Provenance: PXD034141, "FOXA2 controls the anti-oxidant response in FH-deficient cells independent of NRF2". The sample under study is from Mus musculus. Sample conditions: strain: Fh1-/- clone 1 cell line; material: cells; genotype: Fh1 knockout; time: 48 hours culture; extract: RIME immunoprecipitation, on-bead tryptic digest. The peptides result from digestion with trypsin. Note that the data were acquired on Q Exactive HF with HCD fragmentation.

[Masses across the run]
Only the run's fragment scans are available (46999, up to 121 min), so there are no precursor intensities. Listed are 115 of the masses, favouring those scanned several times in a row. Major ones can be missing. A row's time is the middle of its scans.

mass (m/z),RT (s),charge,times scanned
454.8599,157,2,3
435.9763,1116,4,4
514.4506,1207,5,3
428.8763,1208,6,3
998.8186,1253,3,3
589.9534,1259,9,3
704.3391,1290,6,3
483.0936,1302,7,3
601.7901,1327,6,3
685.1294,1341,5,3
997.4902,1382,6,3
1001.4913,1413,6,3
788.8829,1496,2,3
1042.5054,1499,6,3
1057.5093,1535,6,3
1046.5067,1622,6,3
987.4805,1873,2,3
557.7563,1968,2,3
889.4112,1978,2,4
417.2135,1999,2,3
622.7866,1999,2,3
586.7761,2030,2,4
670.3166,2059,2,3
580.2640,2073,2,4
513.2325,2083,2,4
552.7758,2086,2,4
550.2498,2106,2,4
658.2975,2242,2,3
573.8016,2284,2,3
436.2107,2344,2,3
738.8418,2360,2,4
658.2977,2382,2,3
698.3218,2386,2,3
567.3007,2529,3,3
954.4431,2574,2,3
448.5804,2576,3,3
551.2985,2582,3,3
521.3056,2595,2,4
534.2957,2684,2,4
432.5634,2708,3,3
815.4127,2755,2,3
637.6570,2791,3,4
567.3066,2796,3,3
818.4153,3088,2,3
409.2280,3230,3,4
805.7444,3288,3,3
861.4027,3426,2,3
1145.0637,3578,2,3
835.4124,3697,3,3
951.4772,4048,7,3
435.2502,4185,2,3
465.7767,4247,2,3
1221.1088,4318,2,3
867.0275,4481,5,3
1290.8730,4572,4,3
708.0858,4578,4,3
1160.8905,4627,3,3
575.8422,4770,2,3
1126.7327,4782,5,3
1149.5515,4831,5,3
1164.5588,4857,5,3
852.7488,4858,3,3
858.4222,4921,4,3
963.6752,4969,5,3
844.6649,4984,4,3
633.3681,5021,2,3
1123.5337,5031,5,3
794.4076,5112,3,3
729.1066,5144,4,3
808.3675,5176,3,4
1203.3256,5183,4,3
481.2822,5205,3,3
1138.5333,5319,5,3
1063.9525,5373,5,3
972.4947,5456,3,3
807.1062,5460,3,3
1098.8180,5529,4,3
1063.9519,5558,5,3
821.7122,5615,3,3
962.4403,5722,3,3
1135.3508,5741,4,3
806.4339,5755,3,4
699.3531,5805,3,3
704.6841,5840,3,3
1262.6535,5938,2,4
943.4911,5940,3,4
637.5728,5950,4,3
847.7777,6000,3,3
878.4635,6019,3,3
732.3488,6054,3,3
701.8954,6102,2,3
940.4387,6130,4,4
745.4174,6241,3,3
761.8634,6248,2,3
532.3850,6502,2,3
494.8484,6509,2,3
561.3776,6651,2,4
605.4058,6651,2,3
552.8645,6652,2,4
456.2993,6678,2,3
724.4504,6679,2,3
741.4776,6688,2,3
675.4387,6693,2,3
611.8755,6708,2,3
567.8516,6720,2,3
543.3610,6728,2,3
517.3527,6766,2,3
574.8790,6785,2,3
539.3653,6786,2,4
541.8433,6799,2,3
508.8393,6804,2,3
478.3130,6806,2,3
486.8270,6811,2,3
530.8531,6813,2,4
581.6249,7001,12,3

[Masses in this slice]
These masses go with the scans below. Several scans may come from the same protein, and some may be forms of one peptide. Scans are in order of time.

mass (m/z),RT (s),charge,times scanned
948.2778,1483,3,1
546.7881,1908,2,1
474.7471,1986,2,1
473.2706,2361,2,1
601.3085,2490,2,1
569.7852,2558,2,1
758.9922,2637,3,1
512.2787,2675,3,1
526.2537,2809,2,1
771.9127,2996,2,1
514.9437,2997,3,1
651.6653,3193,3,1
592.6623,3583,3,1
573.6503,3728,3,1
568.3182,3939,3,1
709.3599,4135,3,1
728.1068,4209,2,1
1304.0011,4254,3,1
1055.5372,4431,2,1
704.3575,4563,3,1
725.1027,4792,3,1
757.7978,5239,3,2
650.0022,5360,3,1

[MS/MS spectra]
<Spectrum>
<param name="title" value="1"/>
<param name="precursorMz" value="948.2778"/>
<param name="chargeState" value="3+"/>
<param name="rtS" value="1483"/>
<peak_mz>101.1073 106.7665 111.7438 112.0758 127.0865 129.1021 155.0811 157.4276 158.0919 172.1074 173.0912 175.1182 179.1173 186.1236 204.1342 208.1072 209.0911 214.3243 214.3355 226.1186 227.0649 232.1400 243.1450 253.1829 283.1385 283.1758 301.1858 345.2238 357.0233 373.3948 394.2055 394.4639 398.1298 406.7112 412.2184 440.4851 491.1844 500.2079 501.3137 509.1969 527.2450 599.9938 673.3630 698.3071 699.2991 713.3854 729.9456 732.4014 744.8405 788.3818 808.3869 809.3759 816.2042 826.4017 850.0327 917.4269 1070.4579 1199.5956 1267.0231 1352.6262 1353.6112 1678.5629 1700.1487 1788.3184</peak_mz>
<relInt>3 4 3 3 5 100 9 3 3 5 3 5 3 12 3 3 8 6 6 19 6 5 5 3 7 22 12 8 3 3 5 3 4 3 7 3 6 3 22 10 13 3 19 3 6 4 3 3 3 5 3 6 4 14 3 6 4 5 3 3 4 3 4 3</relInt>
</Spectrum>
Shortlist: unidentified

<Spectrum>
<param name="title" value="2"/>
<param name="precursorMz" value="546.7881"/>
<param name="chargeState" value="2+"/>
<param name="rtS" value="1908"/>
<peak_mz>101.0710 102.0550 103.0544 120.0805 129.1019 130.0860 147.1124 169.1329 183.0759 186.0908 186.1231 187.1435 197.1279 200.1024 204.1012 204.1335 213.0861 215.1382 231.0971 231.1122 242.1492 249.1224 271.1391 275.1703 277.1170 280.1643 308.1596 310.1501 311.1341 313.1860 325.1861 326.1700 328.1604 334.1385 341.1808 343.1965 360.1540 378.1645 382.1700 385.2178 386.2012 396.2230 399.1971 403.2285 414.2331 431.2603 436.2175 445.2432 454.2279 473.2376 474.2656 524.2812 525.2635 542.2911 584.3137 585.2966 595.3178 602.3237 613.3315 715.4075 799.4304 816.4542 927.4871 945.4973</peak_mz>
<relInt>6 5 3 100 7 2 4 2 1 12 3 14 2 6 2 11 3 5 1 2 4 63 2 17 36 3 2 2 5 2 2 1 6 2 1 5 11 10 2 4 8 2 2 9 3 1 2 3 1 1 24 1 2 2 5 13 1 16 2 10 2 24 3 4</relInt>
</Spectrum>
Shortlist:
1. FETLQAQAGK (0.99)
Protein: Keratin, type II cytoskeletal 7 (Krt7, Q9DCV7) (or a close relative)
Annotated peaks: Imm-Q = 101.0710, Imm-E = 102.0550, Imm-F = 120.0805, y(1)-H2O = 129.1019, y(1)-NH3 = 130.0860, y(1) = 147.1124, y(2)-H2O = 186.1231, internal TL-CO = 187.1435, internal TL-H2O = 197.1279, internal QA = 200.1024, y(2) = 204.1335, internal ET-H2O = 213.0861, internal TL = 215.1382, internal ET = 231.0971, internal LQ = 242.1492, a(2) = 249.1224, internal AQA = 271.1391, y(3) = 275.1703, b(2) = 277.1170, internal LQA = 313.1860, internal TLQ-H2O = 325.1861, internal QAQ = 328.1604, internal TLQ = 343.1965, b(3)-H2O = 360.1540, b(3) = 378.1645, y(4)-H2O = 385.2178, y(4)-NH3 = 386.2012, internal QAQA = 399.1971, y(4) = 403.2285, internal TLQA = 414.2331, b(4)-H2O = 473.2376, y(5) = 474.2656, y(6)-NH3 = 585.2966, y(6) = 602.3237, y(7) = 715.4075, y(8)-NH3 = 799.4304, y(8) = 816.4542, y(9)-H2O = 927.4871, y(9) = 945.4973

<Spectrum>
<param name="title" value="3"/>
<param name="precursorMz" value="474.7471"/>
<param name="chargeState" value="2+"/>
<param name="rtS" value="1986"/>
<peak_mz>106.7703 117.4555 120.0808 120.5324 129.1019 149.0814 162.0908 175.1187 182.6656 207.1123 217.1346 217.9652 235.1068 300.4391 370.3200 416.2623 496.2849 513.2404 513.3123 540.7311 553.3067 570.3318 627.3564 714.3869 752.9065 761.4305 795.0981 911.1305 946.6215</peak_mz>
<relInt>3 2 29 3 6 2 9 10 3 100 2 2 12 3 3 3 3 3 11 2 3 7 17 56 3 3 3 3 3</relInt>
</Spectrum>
Shortlist:
1. SFSGGPGALR (0.99)
Protein: Keratin, type II cytoskeletal 7 (Krt7, Q9DCV7) (or a close relative)
Annotated peaks: Imm-F = 120.0808, y(1) = 175.1187, a(2) = 207.1123, b(2) = 235.1068, y(4) = 416.2623, y(5)-NH3 = 496.2849, y(5) = 513.3123, y(6)-NH3 = 553.3067, y(6) = 570.3318, y(7) = 627.3564, y(8) = 714.3869

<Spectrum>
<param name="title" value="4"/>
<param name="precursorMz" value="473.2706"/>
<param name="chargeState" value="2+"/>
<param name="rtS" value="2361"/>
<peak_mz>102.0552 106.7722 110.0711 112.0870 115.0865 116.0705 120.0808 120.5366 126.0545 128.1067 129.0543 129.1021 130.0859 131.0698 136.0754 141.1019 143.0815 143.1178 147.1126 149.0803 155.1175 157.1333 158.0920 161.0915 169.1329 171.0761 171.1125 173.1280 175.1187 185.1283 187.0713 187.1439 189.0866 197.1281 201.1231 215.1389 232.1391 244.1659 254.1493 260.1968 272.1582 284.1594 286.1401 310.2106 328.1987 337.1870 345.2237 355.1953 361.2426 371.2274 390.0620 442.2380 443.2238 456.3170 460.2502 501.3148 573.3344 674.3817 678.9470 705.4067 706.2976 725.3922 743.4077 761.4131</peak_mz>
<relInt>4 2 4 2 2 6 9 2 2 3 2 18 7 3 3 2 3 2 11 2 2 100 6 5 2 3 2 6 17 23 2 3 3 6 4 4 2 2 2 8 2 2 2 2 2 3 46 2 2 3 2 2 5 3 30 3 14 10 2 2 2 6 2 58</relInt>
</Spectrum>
Shortlist:
1. AISTLN(deam)GLR (0.99)
Protein: ELAV-like protein 1 (Elavl1, P70372)
Annotated peaks: Imm-R-NH3 = 112.0870, internal GL-CO = 143.1178, a(2) = 157.1333, y(1)-NH3 = 158.0920, internal ST-CO = 161.0915, internal ST-H2O = 171.0761, internal GL = 171.1125, internal IS-CO = 173.1280, y(1) = 175.1187, b(2) = 185.1283, internal TL-CO = 187.1439, internal ST = 189.0866, internal TL-H2O = 197.1281, internal IS = 201.1231, internal TL = 215.1389, a(3) = 244.1659, b(3)-H2O = 254.1493, b(3) = 272.1582, internal LN(deam)G = 286.1401, y(3)-NH3 = 328.1987, y(3) = 345.2237, b(4)-H2O = 355.1953, y(4)-H2O = 442.2380, y(4)-NH3 = 443.2238, y(4) = 460.2502, y(5) = 573.3344, y(6) = 674.3817, y(7)-H2O = 743.4077, y(7) = 761.4131

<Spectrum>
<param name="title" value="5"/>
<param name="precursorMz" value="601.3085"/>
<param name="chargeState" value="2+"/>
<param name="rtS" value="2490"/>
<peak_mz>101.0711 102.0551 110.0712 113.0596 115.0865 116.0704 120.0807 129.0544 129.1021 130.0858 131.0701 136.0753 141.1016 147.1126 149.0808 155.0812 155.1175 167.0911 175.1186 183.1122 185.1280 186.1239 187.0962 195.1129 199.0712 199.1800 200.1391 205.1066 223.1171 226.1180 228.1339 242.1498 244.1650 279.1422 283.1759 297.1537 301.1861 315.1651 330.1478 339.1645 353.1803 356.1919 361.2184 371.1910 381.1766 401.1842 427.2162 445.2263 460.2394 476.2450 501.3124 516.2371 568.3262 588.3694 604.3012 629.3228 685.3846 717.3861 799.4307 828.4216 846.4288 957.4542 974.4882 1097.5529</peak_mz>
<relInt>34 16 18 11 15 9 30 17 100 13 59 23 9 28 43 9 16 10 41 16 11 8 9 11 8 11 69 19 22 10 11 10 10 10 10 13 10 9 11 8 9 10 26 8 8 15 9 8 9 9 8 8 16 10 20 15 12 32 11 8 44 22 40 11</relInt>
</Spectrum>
Shortlist:
1. NLQELQDSVR (0.99)
Protein: Centrosomal protein of 120 kDa (Cep120, Q7TSG1)
Annotated peaks: Imm-Q = 101.0711, Imm-E = 102.0551, y(1) = 175.1186, a(2) = 200.1391, b(2) = 228.1339, b(3)-NH3 = 339.1645, internal LQE-H2O = 353.1803, b(3) = 356.1919, y(3) = 361.2184, internal LQE = 371.1910, y(4) = 476.2450, y(5) = 604.3012, y(6) = 717.3861, y(7)-H2O = 828.4216, y(7) = 846.4288, y(8)-NH3 = 957.4542, y(8) = 974.4882

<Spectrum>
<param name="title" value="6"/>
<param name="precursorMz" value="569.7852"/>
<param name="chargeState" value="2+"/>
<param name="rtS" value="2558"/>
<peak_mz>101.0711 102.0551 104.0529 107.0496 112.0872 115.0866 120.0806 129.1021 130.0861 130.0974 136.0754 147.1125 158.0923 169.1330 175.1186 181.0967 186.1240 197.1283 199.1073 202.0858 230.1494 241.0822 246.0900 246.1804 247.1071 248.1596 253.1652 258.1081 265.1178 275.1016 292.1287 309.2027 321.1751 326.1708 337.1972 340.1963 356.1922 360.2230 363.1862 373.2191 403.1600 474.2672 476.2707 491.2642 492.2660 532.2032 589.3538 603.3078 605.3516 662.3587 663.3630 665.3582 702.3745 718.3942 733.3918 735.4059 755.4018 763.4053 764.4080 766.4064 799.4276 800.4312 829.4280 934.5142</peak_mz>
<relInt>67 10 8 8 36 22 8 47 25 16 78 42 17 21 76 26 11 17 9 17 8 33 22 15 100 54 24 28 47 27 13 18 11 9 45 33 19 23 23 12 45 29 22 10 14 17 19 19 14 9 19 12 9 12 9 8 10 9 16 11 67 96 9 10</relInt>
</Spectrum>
Shortlist:
1. EYQELLN(deam)TK (0.99)
Protein: Keratin, type II cytoskeletal 7 (Krt7, Q9DCV7) (or a close relative)
Annotated peaks: Imm-Q = 101.0711, a(1) = 102.0551, y(1)-H2O = 129.1021, y(1)-NH3 = 130.0861, Imm-Y = 136.0754, y(1) = 147.1125, y(2)-H2O = 230.1494, y(2) = 248.1596, a(2) = 265.1178, b(2)-H2O = 275.1016, y(3) = 363.1862, b(3)-H2O = 403.1600, y(4) = 476.2707, b(4)-H2O = 532.2032, y(5) = 589.3538, y(6) = 718.3942, y(7)-NH3 = 829.4280

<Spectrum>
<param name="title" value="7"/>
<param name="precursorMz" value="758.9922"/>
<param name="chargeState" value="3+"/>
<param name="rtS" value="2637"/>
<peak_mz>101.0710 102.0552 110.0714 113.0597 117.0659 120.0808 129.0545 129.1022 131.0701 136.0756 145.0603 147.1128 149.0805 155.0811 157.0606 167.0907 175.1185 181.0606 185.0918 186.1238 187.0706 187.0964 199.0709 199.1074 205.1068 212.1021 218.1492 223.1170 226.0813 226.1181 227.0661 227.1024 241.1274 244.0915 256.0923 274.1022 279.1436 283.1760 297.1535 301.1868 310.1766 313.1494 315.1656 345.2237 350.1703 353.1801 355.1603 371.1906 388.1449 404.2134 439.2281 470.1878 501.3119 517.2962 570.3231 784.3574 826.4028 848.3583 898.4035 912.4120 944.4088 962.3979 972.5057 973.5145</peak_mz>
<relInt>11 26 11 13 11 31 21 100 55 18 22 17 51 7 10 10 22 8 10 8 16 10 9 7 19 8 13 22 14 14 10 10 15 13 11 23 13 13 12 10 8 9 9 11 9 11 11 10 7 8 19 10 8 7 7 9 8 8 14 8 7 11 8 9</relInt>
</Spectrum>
Shortlist:
1. SGENPEQDEAQKNFM(ox)DTYR (0.90)
Protein: Sterol O-acyltransferase 1 (Soat1, Q61263)
Annotated peaks: Imm-Q = 101.0710, Imm-E = 102.0552, a(2) = 117.0659, Imm-F = 120.0808, Imm-Y = 136.0756, b(2) = 145.0603, y(1) = 175.1185, b(3)-H2O = 256.0923, b(3) = 274.1022, internal PEQ = 355.1603, b(4) = 388.1449, y(3) = 439.2281, internal ENPE = 470.1878, y(6)-CH4SO = 784.3574, y(6) = 848.3583, y(7)-CH4SO = 898.4035, y(15)-CH4SO++ = 912.4120, y(15)++ = 944.4088, y(7) = 962.3979

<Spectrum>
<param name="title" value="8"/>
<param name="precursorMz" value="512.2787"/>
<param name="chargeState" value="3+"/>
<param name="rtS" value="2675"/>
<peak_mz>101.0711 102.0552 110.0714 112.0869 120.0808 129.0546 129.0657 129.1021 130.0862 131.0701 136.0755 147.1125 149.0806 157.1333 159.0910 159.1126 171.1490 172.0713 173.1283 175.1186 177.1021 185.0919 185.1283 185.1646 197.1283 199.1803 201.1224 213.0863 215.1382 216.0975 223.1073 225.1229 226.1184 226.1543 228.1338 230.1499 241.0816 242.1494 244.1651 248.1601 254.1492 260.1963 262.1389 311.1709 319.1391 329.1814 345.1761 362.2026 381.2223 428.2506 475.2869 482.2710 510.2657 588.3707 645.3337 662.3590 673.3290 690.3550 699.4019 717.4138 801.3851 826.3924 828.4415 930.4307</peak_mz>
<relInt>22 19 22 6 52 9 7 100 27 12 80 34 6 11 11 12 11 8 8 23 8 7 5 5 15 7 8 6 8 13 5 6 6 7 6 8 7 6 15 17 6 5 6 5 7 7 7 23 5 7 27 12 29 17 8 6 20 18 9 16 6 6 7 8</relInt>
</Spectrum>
Shortlist:
1. QLREYQELLNTK (0.99)
Protein: Keratin, type II cytoskeletal 7 (Krt7, Q9DCV7) (or a close relative)
Annotated peaks: a(1) = 101.0711, Imm-E = 102.0552, Imm-R-NH3 = 112.0869, y(1)-H2O = 129.1021, y(1)-NH3 = 130.0862, Imm-Y = 136.0755, y(1) = 147.1125, internal NT = 216.0975, b(2)-NH3 = 225.1229, internal LN = 228.1338, y(2)-H2O = 230.1499, b(2) = 242.1494, y(2) = 248.1601, internal LNT-H2O = 311.1709, internal LNT = 329.1814, y(3)-NH3 = 345.1761, y(3) = 362.2026, b(3)-NH3 = 381.2223, y(4) = 475.2869, b(4)-NH3 = 510.2657, y(5) = 588.3707, a(5) = 662.3590, b(5)-NH3 = 673.3290, b(5) = 690.3550, y(6)-H2O = 699.4019, y(6) = 717.4138, b(6)-NH3 = 801.3851, y(7)-NH3 = 828.4415, b(7)-NH3 = 930.4307

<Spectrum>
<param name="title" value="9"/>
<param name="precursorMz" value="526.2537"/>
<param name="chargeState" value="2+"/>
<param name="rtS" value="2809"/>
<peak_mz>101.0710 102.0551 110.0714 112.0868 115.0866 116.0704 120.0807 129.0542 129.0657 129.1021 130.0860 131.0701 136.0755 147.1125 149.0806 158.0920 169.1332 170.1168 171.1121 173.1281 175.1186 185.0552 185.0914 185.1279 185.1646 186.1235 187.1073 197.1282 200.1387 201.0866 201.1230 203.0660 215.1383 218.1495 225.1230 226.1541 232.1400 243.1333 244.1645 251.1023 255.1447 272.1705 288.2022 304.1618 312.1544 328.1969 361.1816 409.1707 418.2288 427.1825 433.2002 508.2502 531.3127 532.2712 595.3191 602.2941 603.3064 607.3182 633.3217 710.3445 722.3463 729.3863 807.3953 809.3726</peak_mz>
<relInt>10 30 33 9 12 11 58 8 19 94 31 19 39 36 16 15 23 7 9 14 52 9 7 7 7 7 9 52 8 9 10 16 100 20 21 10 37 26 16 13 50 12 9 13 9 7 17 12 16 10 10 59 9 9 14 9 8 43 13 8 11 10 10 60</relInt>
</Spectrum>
Shortlist:
1. EISDVFEGR (0.99)
Protein: Alpha-catulin (Ctnnal1, O88327)
Annotated peaks: a(1) = 102.0551, Imm-R-NH3 = 112.0868, Imm-F = 120.0807, y(1)-NH3 = 158.0920, internal IS-CO = 173.1281, y(1) = 175.1186, internal SD-H2O = 185.0552, internal IS = 201.1230, internal SD = 203.0660, a(2) = 215.1383, b(2)-H2O = 225.1230, y(2) = 232.1400, b(2) = 243.1333, y(5)++ = 304.1618, b(3)-H2O = 312.1544, y(3) = 361.1816, b(4)-H2O = 427.1825, y(4) = 508.2502, y(5) = 607.3182, y(6) = 722.3463, y(7) = 809.3726

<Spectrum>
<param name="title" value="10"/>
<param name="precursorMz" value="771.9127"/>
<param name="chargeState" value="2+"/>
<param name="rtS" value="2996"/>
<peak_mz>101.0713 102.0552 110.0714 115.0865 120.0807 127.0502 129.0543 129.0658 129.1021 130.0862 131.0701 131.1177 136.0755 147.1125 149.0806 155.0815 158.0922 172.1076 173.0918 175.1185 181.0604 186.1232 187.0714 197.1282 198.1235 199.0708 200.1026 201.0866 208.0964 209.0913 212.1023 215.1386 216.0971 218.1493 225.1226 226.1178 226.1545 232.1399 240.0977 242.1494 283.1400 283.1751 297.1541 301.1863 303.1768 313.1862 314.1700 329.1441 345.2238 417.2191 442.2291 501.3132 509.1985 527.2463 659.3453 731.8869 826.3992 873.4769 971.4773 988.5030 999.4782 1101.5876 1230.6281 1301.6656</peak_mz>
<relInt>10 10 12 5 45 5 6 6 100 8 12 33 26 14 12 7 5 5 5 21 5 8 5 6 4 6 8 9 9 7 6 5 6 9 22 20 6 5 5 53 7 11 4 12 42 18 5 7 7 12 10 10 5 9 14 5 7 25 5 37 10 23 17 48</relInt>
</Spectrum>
Shortlist:
1. LQAEIDTLK(gg)NQR (0.90)
Protein: Keratin, type II cytoskeletal 7 (Krt7, Q9DCV7) (or a close relative)
Annotated peaks: Imm-Q = 101.0713, Imm-E = 102.0552, y(1)-NH3 = 158.0922, y(1) = 175.1185, b(2)-NH3 = 225.1226, b(2) = 242.1494, y(2) = 303.1768, b(3) = 313.1862, internal AEI = 314.1700, internal QAE = 329.1441, y(3) = 417.2191, b(4) = 442.2291, y(4) = 659.3453, y(6) = 873.4769, y(7)-NH3 = 971.4773, y(7) = 988.5030, y(8) = 1101.5876, y(9) = 1230.6281, y(10) = 1301.6656

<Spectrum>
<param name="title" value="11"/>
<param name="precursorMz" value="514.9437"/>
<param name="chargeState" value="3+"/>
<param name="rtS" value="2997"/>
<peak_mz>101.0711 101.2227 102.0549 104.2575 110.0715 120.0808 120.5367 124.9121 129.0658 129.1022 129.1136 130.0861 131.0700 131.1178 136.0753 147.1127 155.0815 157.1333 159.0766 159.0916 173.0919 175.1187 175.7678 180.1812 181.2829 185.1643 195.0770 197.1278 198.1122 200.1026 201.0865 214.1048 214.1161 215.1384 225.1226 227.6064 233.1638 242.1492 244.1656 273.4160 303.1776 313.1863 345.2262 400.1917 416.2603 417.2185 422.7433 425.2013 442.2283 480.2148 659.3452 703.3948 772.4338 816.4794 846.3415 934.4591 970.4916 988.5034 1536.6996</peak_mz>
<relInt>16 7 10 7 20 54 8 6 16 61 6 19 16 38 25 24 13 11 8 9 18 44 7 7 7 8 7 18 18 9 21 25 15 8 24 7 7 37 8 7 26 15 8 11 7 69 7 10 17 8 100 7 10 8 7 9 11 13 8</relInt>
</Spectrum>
Same neutral mass as scan 10, at another charge and at about the same time. A modification may sit on another residue here, which would move the fragments between the two sites. The peaks in common include scan 10's b(2), b(3), b(4), y(1), y(2), y(3), y(4) and y(7).
Shortlist:
1. LQAEIDTLK(glut)NQR (0.90)
Protein: Keratin, type II cytoskeletal 7 (Krt7, Q9DCV7) (or a close relative)
Annotated peaks: Imm-Q = 101.0711, Imm-E = 102.0549, Imm-R = 129.1136, y(1) = 175.1187, b(2)-NH3 = 225.1226, b(2) = 242.1492, y(2) = 303.1776, b(3) = 313.1863, y(3)-NH3 = 400.1917, y(3) = 417.2185, b(4)-NH3 = 425.2013, b(4) = 442.2283, y(4) = 659.3452, y(5) = 772.4338, y(7)-H2O = 970.4916, y(7) = 988.5034

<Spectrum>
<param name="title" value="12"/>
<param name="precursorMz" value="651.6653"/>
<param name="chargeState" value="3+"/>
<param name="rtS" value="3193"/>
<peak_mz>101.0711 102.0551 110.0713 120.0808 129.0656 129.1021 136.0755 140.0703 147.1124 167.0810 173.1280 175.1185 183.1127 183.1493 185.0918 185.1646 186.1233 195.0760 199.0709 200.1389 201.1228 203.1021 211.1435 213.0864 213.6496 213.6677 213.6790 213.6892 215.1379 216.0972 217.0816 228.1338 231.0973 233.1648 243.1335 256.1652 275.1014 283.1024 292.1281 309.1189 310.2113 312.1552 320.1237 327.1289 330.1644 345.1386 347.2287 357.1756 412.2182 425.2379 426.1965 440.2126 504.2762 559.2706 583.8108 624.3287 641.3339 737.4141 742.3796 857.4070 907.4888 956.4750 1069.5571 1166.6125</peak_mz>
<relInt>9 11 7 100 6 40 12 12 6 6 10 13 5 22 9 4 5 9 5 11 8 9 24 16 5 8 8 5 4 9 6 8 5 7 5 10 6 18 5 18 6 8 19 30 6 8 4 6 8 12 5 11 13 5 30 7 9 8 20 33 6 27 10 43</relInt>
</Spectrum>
Shortlist:
1. ETNLESLPLVDTHSK(glut)R (0.90)
Protein: Vimentin (Vim, P20152)
Annotated peaks: a(1) = 102.0551, Imm-H = 110.0713, y(1) = 175.1185, a(2) = 203.1021, b(2)-H2O = 213.0864, b(2) = 231.0973, internal PLV = 310.2113, internal LES-H2O = 312.1552, b(3)-H2O = 327.1289, internal LES = 330.1644, b(3) = 345.1386, internal NLE = 357.1756, internal PLVD = 425.2379, b(4)-H2O = 440.2126, y(3) = 504.2762, y(9)++ = 583.8108, y(4) = 641.3339, y(5) = 742.3796, y(6) = 857.4070, y(7) = 956.4750, y(8) = 1069.5571, y(9) = 1166.6125

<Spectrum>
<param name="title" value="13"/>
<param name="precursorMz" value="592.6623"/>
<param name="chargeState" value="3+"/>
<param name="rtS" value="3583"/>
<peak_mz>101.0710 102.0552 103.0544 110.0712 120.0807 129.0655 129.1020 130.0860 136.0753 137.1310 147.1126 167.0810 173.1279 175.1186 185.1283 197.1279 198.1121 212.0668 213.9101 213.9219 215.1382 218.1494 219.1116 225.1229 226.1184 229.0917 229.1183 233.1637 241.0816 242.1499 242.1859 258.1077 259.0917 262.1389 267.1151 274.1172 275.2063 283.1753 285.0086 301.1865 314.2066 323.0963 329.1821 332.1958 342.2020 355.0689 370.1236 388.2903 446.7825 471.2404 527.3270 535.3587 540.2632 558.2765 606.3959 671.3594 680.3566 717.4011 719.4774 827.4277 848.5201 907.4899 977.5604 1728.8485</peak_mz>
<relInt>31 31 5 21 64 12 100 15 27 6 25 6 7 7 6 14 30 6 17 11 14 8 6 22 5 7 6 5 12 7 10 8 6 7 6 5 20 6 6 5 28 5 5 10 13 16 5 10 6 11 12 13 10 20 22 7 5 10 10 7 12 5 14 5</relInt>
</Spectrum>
Shortlist:
1. K(glut)VESLQEEIAFLKK (0.90)
Protein: Vimentin (Vim, P20152)
Annotated peaks: Imm-Q = 101.0710, Imm-E = 102.0552, Imm-F = 120.0807, y(1)-H2O = 129.1020, y(1)-NH3 = 130.0860, y(1) = 147.1126, a(1) = 215.1382, y(2) = 275.2063, a(2) = 314.2066, internal SLQ = 329.1821, internal IAF = 332.1958, b(2) = 342.2020, y(3) = 388.2903, b(3) = 471.2404, y(4) = 535.3587, b(4)-H2O = 540.2632, b(4) = 558.2765, y(5) = 606.3959, b(5) = 671.3594, y(6) = 719.4774, y(7) = 848.5201, y(8) = 977.5604

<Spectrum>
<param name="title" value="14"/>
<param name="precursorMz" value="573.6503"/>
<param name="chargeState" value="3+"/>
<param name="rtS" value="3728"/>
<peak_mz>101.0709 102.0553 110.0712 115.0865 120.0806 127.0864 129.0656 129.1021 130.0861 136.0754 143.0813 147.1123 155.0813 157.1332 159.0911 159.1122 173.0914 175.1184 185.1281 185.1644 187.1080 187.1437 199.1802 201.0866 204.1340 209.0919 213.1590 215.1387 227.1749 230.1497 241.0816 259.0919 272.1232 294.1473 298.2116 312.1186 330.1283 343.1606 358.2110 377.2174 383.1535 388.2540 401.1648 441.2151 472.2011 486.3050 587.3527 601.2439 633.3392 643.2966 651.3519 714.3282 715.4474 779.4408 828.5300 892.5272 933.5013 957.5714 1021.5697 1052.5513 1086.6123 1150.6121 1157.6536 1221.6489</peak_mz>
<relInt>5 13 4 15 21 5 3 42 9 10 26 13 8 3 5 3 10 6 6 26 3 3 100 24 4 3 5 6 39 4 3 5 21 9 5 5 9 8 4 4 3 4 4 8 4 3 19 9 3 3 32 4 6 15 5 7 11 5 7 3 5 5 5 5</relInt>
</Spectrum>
Shortlist:
1. LLAAEAEELKPLFM(ox)K (0.99)
Protein: Sterol O-acyltransferase 1 (Soat1, Q61263)
Annotated peaks: Imm-E = 102.0553, internal AA-CO = 115.0865, Imm-F = 120.0806, y(1)-H2O = 129.1021, y(1)-NH3 = 130.0861, internal AA = 143.0813, y(1) = 147.1123, internal LA-CO = 157.1332, internal AE-CO = 173.0914, internal LA = 185.1281, a(2) = 199.1802, internal AE = 201.0866, b(2) = 227.1749, y(2)-CH4SO = 230.1497, internal EE-H2O = 241.0816, internal EE = 259.0919, internal AAE = 272.1232, y(2) = 294.1473, b(3) = 298.2116, internal EAE-H2O = 312.1186, internal EAE = 330.1283, internal AAEA = 343.1606, internal PLF = 358.2110, y(3)-CH4SO = 377.2174, internal AEAE = 401.1648, y(3) = 441.2151, internal KPLF = 486.3050, y(5)-CH4SO = 587.3527, y(5) = 651.3519, y(6)-CH4SO = 715.4474, y(6) = 779.4408, y(7)-CH4SO = 828.5300, y(7) = 892.5272, y(8)-CH4SO = 957.5714, y(8) = 1021.5697, y(9)-CH4SO = 1086.6123, y(9) = 1150.6121, y(10)-CH4SO = 1157.6536, y(10) = 1221.6489

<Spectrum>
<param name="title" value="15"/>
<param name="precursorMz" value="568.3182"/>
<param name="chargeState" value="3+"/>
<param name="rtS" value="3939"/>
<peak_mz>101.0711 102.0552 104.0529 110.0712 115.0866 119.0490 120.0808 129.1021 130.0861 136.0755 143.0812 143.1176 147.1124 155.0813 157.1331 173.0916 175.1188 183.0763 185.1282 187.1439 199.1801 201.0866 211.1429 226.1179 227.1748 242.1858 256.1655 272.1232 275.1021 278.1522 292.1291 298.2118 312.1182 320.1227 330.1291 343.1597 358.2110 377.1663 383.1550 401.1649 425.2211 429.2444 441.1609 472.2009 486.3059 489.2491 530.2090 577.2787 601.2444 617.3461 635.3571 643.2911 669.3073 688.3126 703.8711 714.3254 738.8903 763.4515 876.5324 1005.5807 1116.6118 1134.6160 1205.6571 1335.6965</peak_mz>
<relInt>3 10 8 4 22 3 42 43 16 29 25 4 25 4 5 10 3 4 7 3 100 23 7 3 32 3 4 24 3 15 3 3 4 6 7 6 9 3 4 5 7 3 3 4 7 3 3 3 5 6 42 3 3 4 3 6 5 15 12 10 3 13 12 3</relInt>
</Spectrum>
Relative to scan 14, this peptide measures about 16.00 Da lighter. Recurring here: that scan's b(2), b(3) and y(1). Moved by the same mass: that scan's y(2) to 278.1522, y(3) to 425.2211, y(5) to 635.3571, y(6) to 763.4515, y(7) to 876.5324.
Shortlist:
1. LLAAEAEELKPLFMK (0.99)
Protein: Sterol O-acyltransferase 1 (Soat1, Q61263)
Annotated peaks: Imm-E = 102.0552, Imm-M = 104.0529, internal AA-CO = 115.0866, Imm-F = 120.0808, y(1)-H2O = 129.1021, y(1)-NH3 = 130.0861, internal AA = 143.0812, y(1) = 147.1124, internal LA-CO = 157.1331, internal AE-CO = 173.0916, internal AE-H2O = 183.0763, internal LA = 185.1282, a(2) = 199.1801, internal AE = 201.0866, internal PL = 211.1429, b(2) = 227.1748, internal LK = 242.1858, internal LAA = 256.1655, internal AAE = 272.1232, y(2) = 278.1522, b(3) = 298.2118, internal EAE-H2O = 312.1182, internal EAE = 330.1291, internal AAEA = 343.1597, internal PLF = 358.2110, internal AEAE = 401.1649, y(3) = 425.2211, internal KPLF = 486.3059, internal PLFM = 489.2491, y(5) = 635.3571, y(13)++ = 738.8903, y(6) = 763.4515, y(7) = 876.5324, y(8) = 1005.5807, y(9)-H2O = 1116.6118, y(9) = 1134.6160, y(10) = 1205.6571

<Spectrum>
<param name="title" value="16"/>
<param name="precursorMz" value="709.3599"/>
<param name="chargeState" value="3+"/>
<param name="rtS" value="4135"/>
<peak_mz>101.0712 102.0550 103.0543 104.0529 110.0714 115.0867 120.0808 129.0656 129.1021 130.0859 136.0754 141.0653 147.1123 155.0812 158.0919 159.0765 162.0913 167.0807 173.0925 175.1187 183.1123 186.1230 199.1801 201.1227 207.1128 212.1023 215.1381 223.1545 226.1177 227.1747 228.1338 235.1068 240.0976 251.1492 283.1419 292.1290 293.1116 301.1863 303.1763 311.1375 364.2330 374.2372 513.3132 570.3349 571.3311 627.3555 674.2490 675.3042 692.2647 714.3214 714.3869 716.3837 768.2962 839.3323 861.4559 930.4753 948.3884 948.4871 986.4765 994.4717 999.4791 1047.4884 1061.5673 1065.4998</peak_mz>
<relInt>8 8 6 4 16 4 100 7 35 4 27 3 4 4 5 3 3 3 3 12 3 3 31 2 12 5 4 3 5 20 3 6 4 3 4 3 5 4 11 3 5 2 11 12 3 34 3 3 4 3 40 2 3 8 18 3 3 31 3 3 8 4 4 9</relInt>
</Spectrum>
Against scan 3, the neutral mass is about 1177.58 Da heavier. The peaks in common include that scan's y(1), y(5), y(6), y(7) and y(8).
Shortlist:
1. LIFGGTM(ox)GSNALSFSGGPGALR (0.99)
Protein: Keratin, type II cytoskeletal 7 (Krt7, Q9DCV7) (or a close relative)
Annotated peaks: internal GA-CO = 101.0712, Imm-M = 104.0529, Imm-F = 120.0808, internal GA = 129.0656, internal GT-H2O = 141.0653, internal GP = 155.0812, y(1)-NH3 = 158.0919, internal GT = 159.0765, y(1) = 175.1187, internal LS-H2O = 183.1123, a(2) = 199.1801, internal LS = 201.1227, internal SF-CO = 207.1128, internal GGP = 212.1023, internal PGA = 226.1177, b(2) = 227.1747, internal SF = 235.1068, internal GPGA = 283.1419, internal FSG = 292.1290, y(5) = 513.3132, y(6) = 570.3349, y(7) = 627.3555, y(8) = 714.3869, y(9) = 861.4559, y(10)-H2O = 930.4753, y(10) = 948.4871, b(10) = 994.4717, b(11)-H2O = 1047.4884, y(11) = 1061.5673, b(11) = 1065.4998

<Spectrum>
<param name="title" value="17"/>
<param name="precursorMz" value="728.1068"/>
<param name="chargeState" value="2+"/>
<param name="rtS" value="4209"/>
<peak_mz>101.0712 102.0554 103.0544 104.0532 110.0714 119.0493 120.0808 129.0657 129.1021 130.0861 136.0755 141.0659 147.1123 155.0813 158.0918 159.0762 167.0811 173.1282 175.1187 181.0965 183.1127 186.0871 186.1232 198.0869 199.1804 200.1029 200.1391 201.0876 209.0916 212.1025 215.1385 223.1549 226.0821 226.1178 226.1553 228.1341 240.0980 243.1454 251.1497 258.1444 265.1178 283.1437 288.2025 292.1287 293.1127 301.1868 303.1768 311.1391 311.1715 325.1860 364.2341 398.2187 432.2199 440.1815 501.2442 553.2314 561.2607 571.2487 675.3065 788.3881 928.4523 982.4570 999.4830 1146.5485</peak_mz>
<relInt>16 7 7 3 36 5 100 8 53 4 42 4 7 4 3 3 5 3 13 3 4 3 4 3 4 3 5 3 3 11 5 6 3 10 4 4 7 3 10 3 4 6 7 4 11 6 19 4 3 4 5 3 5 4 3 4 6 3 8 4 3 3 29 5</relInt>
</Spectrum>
Shortlist: unidentified

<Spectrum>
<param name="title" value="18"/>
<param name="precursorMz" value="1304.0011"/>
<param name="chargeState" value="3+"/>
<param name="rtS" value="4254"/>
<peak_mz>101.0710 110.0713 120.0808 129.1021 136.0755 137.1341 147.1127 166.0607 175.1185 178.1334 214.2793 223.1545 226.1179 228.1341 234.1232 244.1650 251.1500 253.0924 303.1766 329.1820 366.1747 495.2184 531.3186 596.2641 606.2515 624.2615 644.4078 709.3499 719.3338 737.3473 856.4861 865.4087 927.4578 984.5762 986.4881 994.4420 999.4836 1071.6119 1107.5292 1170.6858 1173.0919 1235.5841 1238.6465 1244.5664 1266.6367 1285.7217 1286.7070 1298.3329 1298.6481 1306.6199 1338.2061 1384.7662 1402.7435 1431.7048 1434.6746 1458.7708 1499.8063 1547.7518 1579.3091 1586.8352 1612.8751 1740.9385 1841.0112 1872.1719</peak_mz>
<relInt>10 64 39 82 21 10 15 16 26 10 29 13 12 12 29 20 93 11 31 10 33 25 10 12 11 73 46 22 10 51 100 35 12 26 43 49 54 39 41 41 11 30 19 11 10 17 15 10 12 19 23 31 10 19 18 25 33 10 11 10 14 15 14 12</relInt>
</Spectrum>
Shortlist:
1. LHDEEIQELQAQIQEQ(deam)HVQIDVDVSKPDLTAALR (0.40)
2. LHDEEIQELQAQIQ(deam)EQHVQIDVDVSKPDLTAALR (0.30)
3. LHDEEIQELQAQIQEQHVQ(deam)IDVDVSKPDLTAALR (0.20)
Positional isomers that this scan does not fully resolve.
Protein: Vimentin (Vim, P20152)
Annotated peaks for the leading candidate: Imm-Q = 101.0710, Imm-H = 110.0713, y(1) = 175.1185, a(2) = 223.1545, internal VQ = 228.1341, b(2) = 251.1500, internal HD = 253.0924, b(3) = 366.1747, b(4) = 495.2184, y(5) = 531.3186, a(5) = 596.2641, b(5)-H2O = 606.2515, b(5) = 624.2615, y(6) = 644.4078, a(6) = 709.3499, b(6)-H2O = 719.3338, b(6) = 737.3473, y(8) = 856.4861, b(7) = 865.4087, y(9) = 984.5762, b(8) = 994.4420, y(10) = 1071.6119, b(9) = 1107.5292, y(11) = 1170.6858, y(21)-H2O++ = 1173.0919, b(10) = 1235.5841, y(22)++ = 1238.6465, y(12) = 1285.7217, parent-NH3+++ = 1298.3329, b(11) = 1306.6199, y(24)++ = 1338.2061, y(13) = 1384.7662, b(12) = 1434.6746, y(26)++ = 1458.7708, y(14) = 1499.8063, b(13) = 1547.7518, y(15) = 1612.8751, y(16) = 1740.9385

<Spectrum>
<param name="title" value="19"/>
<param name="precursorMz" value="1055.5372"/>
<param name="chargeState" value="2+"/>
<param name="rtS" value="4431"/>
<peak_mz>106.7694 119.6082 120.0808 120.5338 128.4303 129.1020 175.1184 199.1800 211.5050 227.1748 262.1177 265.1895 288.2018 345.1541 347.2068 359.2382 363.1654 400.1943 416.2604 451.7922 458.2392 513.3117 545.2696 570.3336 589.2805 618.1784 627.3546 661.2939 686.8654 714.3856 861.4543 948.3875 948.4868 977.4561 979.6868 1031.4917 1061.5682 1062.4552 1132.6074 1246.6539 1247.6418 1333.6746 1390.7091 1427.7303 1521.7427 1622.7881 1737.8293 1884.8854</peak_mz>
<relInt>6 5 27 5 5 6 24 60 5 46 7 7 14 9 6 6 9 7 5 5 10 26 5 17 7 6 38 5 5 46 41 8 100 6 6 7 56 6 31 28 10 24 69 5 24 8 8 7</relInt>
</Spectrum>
Against scan 16, this peptide measures about 16.00 Da lighter. The peaks in common include scan 16's y(1), y(5), y(6), y(7), y(8), y(9), y(10) and y(11).
Shortlist:
1. LIFGGTMGSNALSFSGGPGALR (0.99)
Protein: Keratin, type II cytoskeletal 7 (Krt7, Q9DCV7) (or a close relative)
Annotated peaks: Imm-F = 120.0808, y(1) = 175.1184, a(2) = 199.1800, b(2) = 227.1748, internal FGG = 262.1177, y(2) = 288.2018, y(3) = 359.2382, internal FGGT = 363.1654, y(4) = 416.2604, y(5) = 513.3117, y(6) = 570.3336, y(7) = 627.3546, y(8) = 714.3856, y(9) = 861.4543, y(10) = 948.4868, b(11)-H2O = 1031.4917, y(11) = 1061.5682, y(12) = 1132.6074, y(13) = 1246.6539, y(14) = 1333.6746, y(15) = 1390.7091, y(16) = 1521.7427, y(17) = 1622.7881

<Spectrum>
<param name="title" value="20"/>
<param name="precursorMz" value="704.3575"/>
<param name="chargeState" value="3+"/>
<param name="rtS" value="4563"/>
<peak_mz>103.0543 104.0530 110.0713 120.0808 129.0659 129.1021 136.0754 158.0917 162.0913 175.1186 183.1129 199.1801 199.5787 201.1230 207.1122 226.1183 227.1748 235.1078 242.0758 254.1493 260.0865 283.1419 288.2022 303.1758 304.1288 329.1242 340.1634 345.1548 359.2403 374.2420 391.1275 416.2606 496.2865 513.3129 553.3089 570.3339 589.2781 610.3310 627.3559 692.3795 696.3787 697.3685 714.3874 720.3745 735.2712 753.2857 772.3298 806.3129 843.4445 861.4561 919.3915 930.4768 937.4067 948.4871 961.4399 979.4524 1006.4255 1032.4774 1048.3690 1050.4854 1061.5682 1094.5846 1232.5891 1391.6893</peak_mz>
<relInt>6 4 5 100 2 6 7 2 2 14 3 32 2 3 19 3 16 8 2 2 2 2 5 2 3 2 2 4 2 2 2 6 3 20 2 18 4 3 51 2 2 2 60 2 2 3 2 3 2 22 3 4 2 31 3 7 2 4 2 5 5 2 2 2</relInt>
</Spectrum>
Relative to scan 19, this peptide measures about 0.99 Da heavier. Recurring here: that scan's y(4), y(5), y(6), y(7), y(8), y(9), y(10) and y(11). Shifted by that mass: scan 19's y(15) to 1391.6893.
Shortlist:
1. LIFGGTMGSN(deam)ALSFSGGPGALR (0.98)
Protein: Keratin, type II cytoskeletal 7 (Krt7, Q9DCV7) (or a close relative)
Annotated peaks: Imm-M = 104.0530, Imm-F = 120.0808, internal GA = 129.0659, y(1)-NH3 = 158.0917, y(1) = 175.1186, internal LS-H2O = 183.1129, a(2) = 199.1801, internal LS = 201.1230, internal SF-CO = 207.1122, internal PGA = 226.1183, b(2) = 227.1748, internal SF = 235.1078, internal GSN(deam)-H2O = 242.0758, internal GSN(deam) = 260.0865, internal GPGA = 283.1419, y(2) = 288.2022, y(3) = 359.2403, b(3) = 374.2420, internal MGSN(deam) = 391.1275, y(4) = 416.2606, y(5)-NH3 = 496.2865, y(5) = 513.3129, y(6)-NH3 = 553.3089, y(6) = 570.3339, y(7)-NH3 = 610.3310, y(7) = 627.3559, a(7) = 692.3795, y(8)-H2O = 696.3787, y(8) = 714.3874, b(7) = 720.3745, y(9)-H2O = 843.4445, y(9) = 861.4561, y(10)-H2O = 930.4768, y(10) = 948.4871, b(10)-H2O = 961.4399, b(10) = 979.4524, b(11)-H2O = 1032.4774, b(11) = 1050.4854, y(11) = 1061.5682, b(13)-H2O = 1232.5891, y(15) = 1391.6893

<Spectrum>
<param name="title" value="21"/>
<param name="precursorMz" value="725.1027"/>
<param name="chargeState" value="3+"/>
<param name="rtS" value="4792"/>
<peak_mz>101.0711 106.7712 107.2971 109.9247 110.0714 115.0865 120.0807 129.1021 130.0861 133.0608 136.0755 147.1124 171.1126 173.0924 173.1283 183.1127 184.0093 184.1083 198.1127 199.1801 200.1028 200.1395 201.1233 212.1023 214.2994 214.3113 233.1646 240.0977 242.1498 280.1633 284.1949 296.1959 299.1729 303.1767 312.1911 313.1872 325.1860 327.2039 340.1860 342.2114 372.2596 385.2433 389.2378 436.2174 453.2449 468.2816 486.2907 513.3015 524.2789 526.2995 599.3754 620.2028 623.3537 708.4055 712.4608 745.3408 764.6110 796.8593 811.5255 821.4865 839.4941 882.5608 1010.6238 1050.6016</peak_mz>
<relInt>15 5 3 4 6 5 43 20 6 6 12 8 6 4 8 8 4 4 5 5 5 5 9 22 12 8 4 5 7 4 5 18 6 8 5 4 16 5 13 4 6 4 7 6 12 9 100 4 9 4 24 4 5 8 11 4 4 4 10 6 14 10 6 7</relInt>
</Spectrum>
Shortlist:
1. VTIAQGGVLPNIQAVLLPK(glut)K (0.90)
Protein: Histone H2AX (H2ax, P27661) (or a close relative)
Annotated peaks: Imm-Q = 101.0711, y(1)-H2O = 129.1021, y(1)-NH3 = 130.0861, y(1) = 147.1124, internal AV = 171.1126, a(2) = 173.1283, b(2)-H2O = 183.1127, internal PN-CO = 184.1083, internal AQ = 200.1028, b(2) = 201.1233, internal PN = 212.1023, internal IQ = 242.1498, internal AVL = 284.1949, b(3)-H2O = 296.1959, internal QAV = 299.1729, internal PK(glut)-CO = 312.1911, internal IAQ = 313.1872, internal LPN = 325.1860, internal GGVL = 327.2039, internal PK(glut) = 340.1860, b(4) = 385.2433, y(2) = 389.2378, internal PNIQ = 453.2449, y(3)-H2O = 468.2816, y(3) = 486.2907, b(5) = 513.3015, internal PNIQA = 524.2789, y(4) = 599.3754, internal PNIQAV = 623.3537, b(8)-H2O = 708.4055, y(5) = 712.4608, y(6) = 811.5255, b(9)-H2O = 821.4865, b(9) = 839.4941, y(7) = 882.5608, y(8) = 1010.6238, b(11) = 1050.6016

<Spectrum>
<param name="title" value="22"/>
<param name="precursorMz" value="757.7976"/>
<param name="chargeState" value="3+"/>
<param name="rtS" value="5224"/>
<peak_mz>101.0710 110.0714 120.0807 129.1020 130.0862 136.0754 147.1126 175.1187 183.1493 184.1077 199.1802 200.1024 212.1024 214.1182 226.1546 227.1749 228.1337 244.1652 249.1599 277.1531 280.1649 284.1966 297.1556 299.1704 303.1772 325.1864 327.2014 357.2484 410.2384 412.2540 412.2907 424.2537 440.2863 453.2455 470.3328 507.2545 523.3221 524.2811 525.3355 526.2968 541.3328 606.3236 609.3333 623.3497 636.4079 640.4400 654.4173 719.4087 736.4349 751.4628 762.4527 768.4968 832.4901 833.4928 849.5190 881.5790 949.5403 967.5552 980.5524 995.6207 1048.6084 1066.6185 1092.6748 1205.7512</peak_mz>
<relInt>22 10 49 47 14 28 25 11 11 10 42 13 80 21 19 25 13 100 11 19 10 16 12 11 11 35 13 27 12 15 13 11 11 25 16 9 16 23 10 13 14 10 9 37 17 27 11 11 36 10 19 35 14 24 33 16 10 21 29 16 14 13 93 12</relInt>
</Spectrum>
Shortlist:
1. LLGGVTIAQGGVLPNIQAVLLPK (0.99)
Protein: Histone H2AX (H2ax, P27661) (or a close relative)
Annotated peaks: Imm-Q = 101.0710, y(1)-H2O = 129.1020, y(1)-NH3 = 130.0862, y(1) = 147.1126, internal PN-CO = 184.1077, a(2) = 199.1802, internal AQ = 200.1024, internal PN = 212.1024, internal GGV = 214.1182, y(2)-H2O = 226.1546, b(2) = 227.1749, internal NI = 228.1337, y(2) = 244.1652, b(3) = 284.1966, internal QAV = 299.1704, internal LPN = 325.1864, internal LGGV = 327.2014, y(3) = 357.2484, internal IQAV = 412.2540, a(5) = 412.2907, internal VLPN = 424.2537, b(5) = 440.2863, internal PNIQ = 453.2455, y(4) = 470.3328, b(6)-H2O = 523.3221, internal PNIQA = 524.2811, b(6) = 541.3328, internal PNIQAV = 623.3497, b(7)-H2O = 636.4079, y(6) = 640.4400, b(7) = 654.4173, y(7)-NH3 = 751.4628, y(7) = 768.4968, y(8) = 881.5790, b(11)-H2O = 949.5403, b(11) = 967.5552, y(9) = 995.6207, b(12)-H2O = 1048.6084, b(12) = 1066.6185, y(10) = 1092.6748, y(11) = 1205.7512

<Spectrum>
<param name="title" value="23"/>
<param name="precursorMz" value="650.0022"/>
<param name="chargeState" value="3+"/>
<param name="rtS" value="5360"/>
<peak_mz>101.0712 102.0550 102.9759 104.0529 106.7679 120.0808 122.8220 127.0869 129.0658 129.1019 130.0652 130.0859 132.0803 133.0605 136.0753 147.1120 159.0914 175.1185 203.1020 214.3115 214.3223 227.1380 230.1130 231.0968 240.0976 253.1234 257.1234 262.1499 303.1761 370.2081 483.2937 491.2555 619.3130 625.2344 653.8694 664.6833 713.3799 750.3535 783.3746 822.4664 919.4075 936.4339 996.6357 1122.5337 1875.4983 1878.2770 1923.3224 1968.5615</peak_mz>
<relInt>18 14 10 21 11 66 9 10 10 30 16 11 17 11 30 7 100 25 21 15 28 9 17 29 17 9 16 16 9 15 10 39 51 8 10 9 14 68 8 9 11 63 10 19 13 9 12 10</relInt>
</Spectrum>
Shortlist:
1. TELQQLLSVWMQTQSR (0.99)
Protein: Alpha-catulin (Ctnnal1, O88327)
Annotated peaks: Imm-Q = 101.0712, Imm-E = 102.0550, Imm-M = 104.0529, Imm-W = 159.0914, y(1) = 175.1185, a(2) = 203.1020, internal QT = 230.1130, b(2) = 231.0968, internal QQ = 257.1234, y(2) = 262.1499, internal LQQ = 370.2081, internal LQQL = 483.2937, y(4) = 491.2555, y(5) = 619.3130, b(6) = 713.3799, y(6) = 750.3535, y(7)-NH3 = 919.4075, y(7) = 936.4339, y(9) = 1122.5337

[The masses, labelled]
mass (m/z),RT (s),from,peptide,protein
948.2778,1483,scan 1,unassigned,-
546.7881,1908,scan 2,FETLQAQAGK,Krt7 (or a close relative)
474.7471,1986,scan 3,SFSGGPGALR,Krt7 (or a close relative)
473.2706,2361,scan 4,AISTLN(deam)GLR,Elavl1
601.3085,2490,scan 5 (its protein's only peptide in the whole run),NLQELQDSVR,Cep120 (rests on one peptide)
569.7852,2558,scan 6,EYQELLN(deam)TK,Krt7 (or a close relative)
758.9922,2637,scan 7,SGENPEQDEAQKNFM(ox)DTYR,Soat1
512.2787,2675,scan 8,QLREYQELLNTK,Krt7 (or a close relative)
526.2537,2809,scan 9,EISDVFEGR,Ctnnal1
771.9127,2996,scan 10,LQAEIDTLK(gg)NQR,Krt7 (or a close relative)
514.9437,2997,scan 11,LQAEIDTLK(glut)NQR,Krt7 (or a close relative)
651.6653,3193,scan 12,ETNLESLPLVDTHSK(glut)R,Vim
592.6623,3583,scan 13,K(glut)VESLQEEIAFLKK,Vim
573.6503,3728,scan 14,LLAAEAEELKPLFM(ox)K,Soat1
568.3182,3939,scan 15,LLAAEAEELKPLFMK,Soat1
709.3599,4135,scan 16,LIFGGTM(ox)GSNALSFSGGPGALR,Krt7 (or a close relative)
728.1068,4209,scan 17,unassigned,-
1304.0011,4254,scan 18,LHDEEIQELQAQIQEQ(deam)HVQIDVDVSKPDLTAALR (site uncertain),Vim
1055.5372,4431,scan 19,LIFGGTMGSNALSFSGGPGALR,Krt7 (or a close relative)
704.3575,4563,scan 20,LIFGGTMGSN(deam)ALSFSGGPGALR,Krt7 (or a close relative)
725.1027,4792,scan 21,VTIAQGGVLPNIQAVLLPK(glut)K,H2ax (or a close relative)
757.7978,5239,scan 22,LLGGVTIAQGGVLPNIQAVLLPK,H2ax (or a close relative)
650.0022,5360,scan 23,TELQQLLSVWMQTQSR,Ctnnal1

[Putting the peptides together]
- Scans 2, 3, 6, 8, 10, 11, 16, 19 and 20: 6 peptides of Keratin, type II cytoskeletal 7 (Krt7, Q9DCV7). These scans cover residues 281-290, 312-323, 365-376 and 420-441 of its 457 residues.
- Scans 7, 14 and 15: 2 peptides of Sterol O-acyltransferase 1 (Soat1, Q61263). These scans cover residues 10-28 and 43-57 of its 540 residues.
- Scans 9 and 23: 2 peptides of Alpha-catulin (Ctnnal1, O88327). These scans cover residues 354-369 and 520-528 of its 731 residues.
- Scans 12, 13 and 18: 3 peptides of Vimentin (Vim, P20152). These scans cover residues 223-270 and 425-440 of its 466 residues.
- Scans 21 and 22: 2 peptides of Histone H2AX (H2ax, P27661). These scans cover residues 97-120 of its 143 residues. Each could also come from a close relative.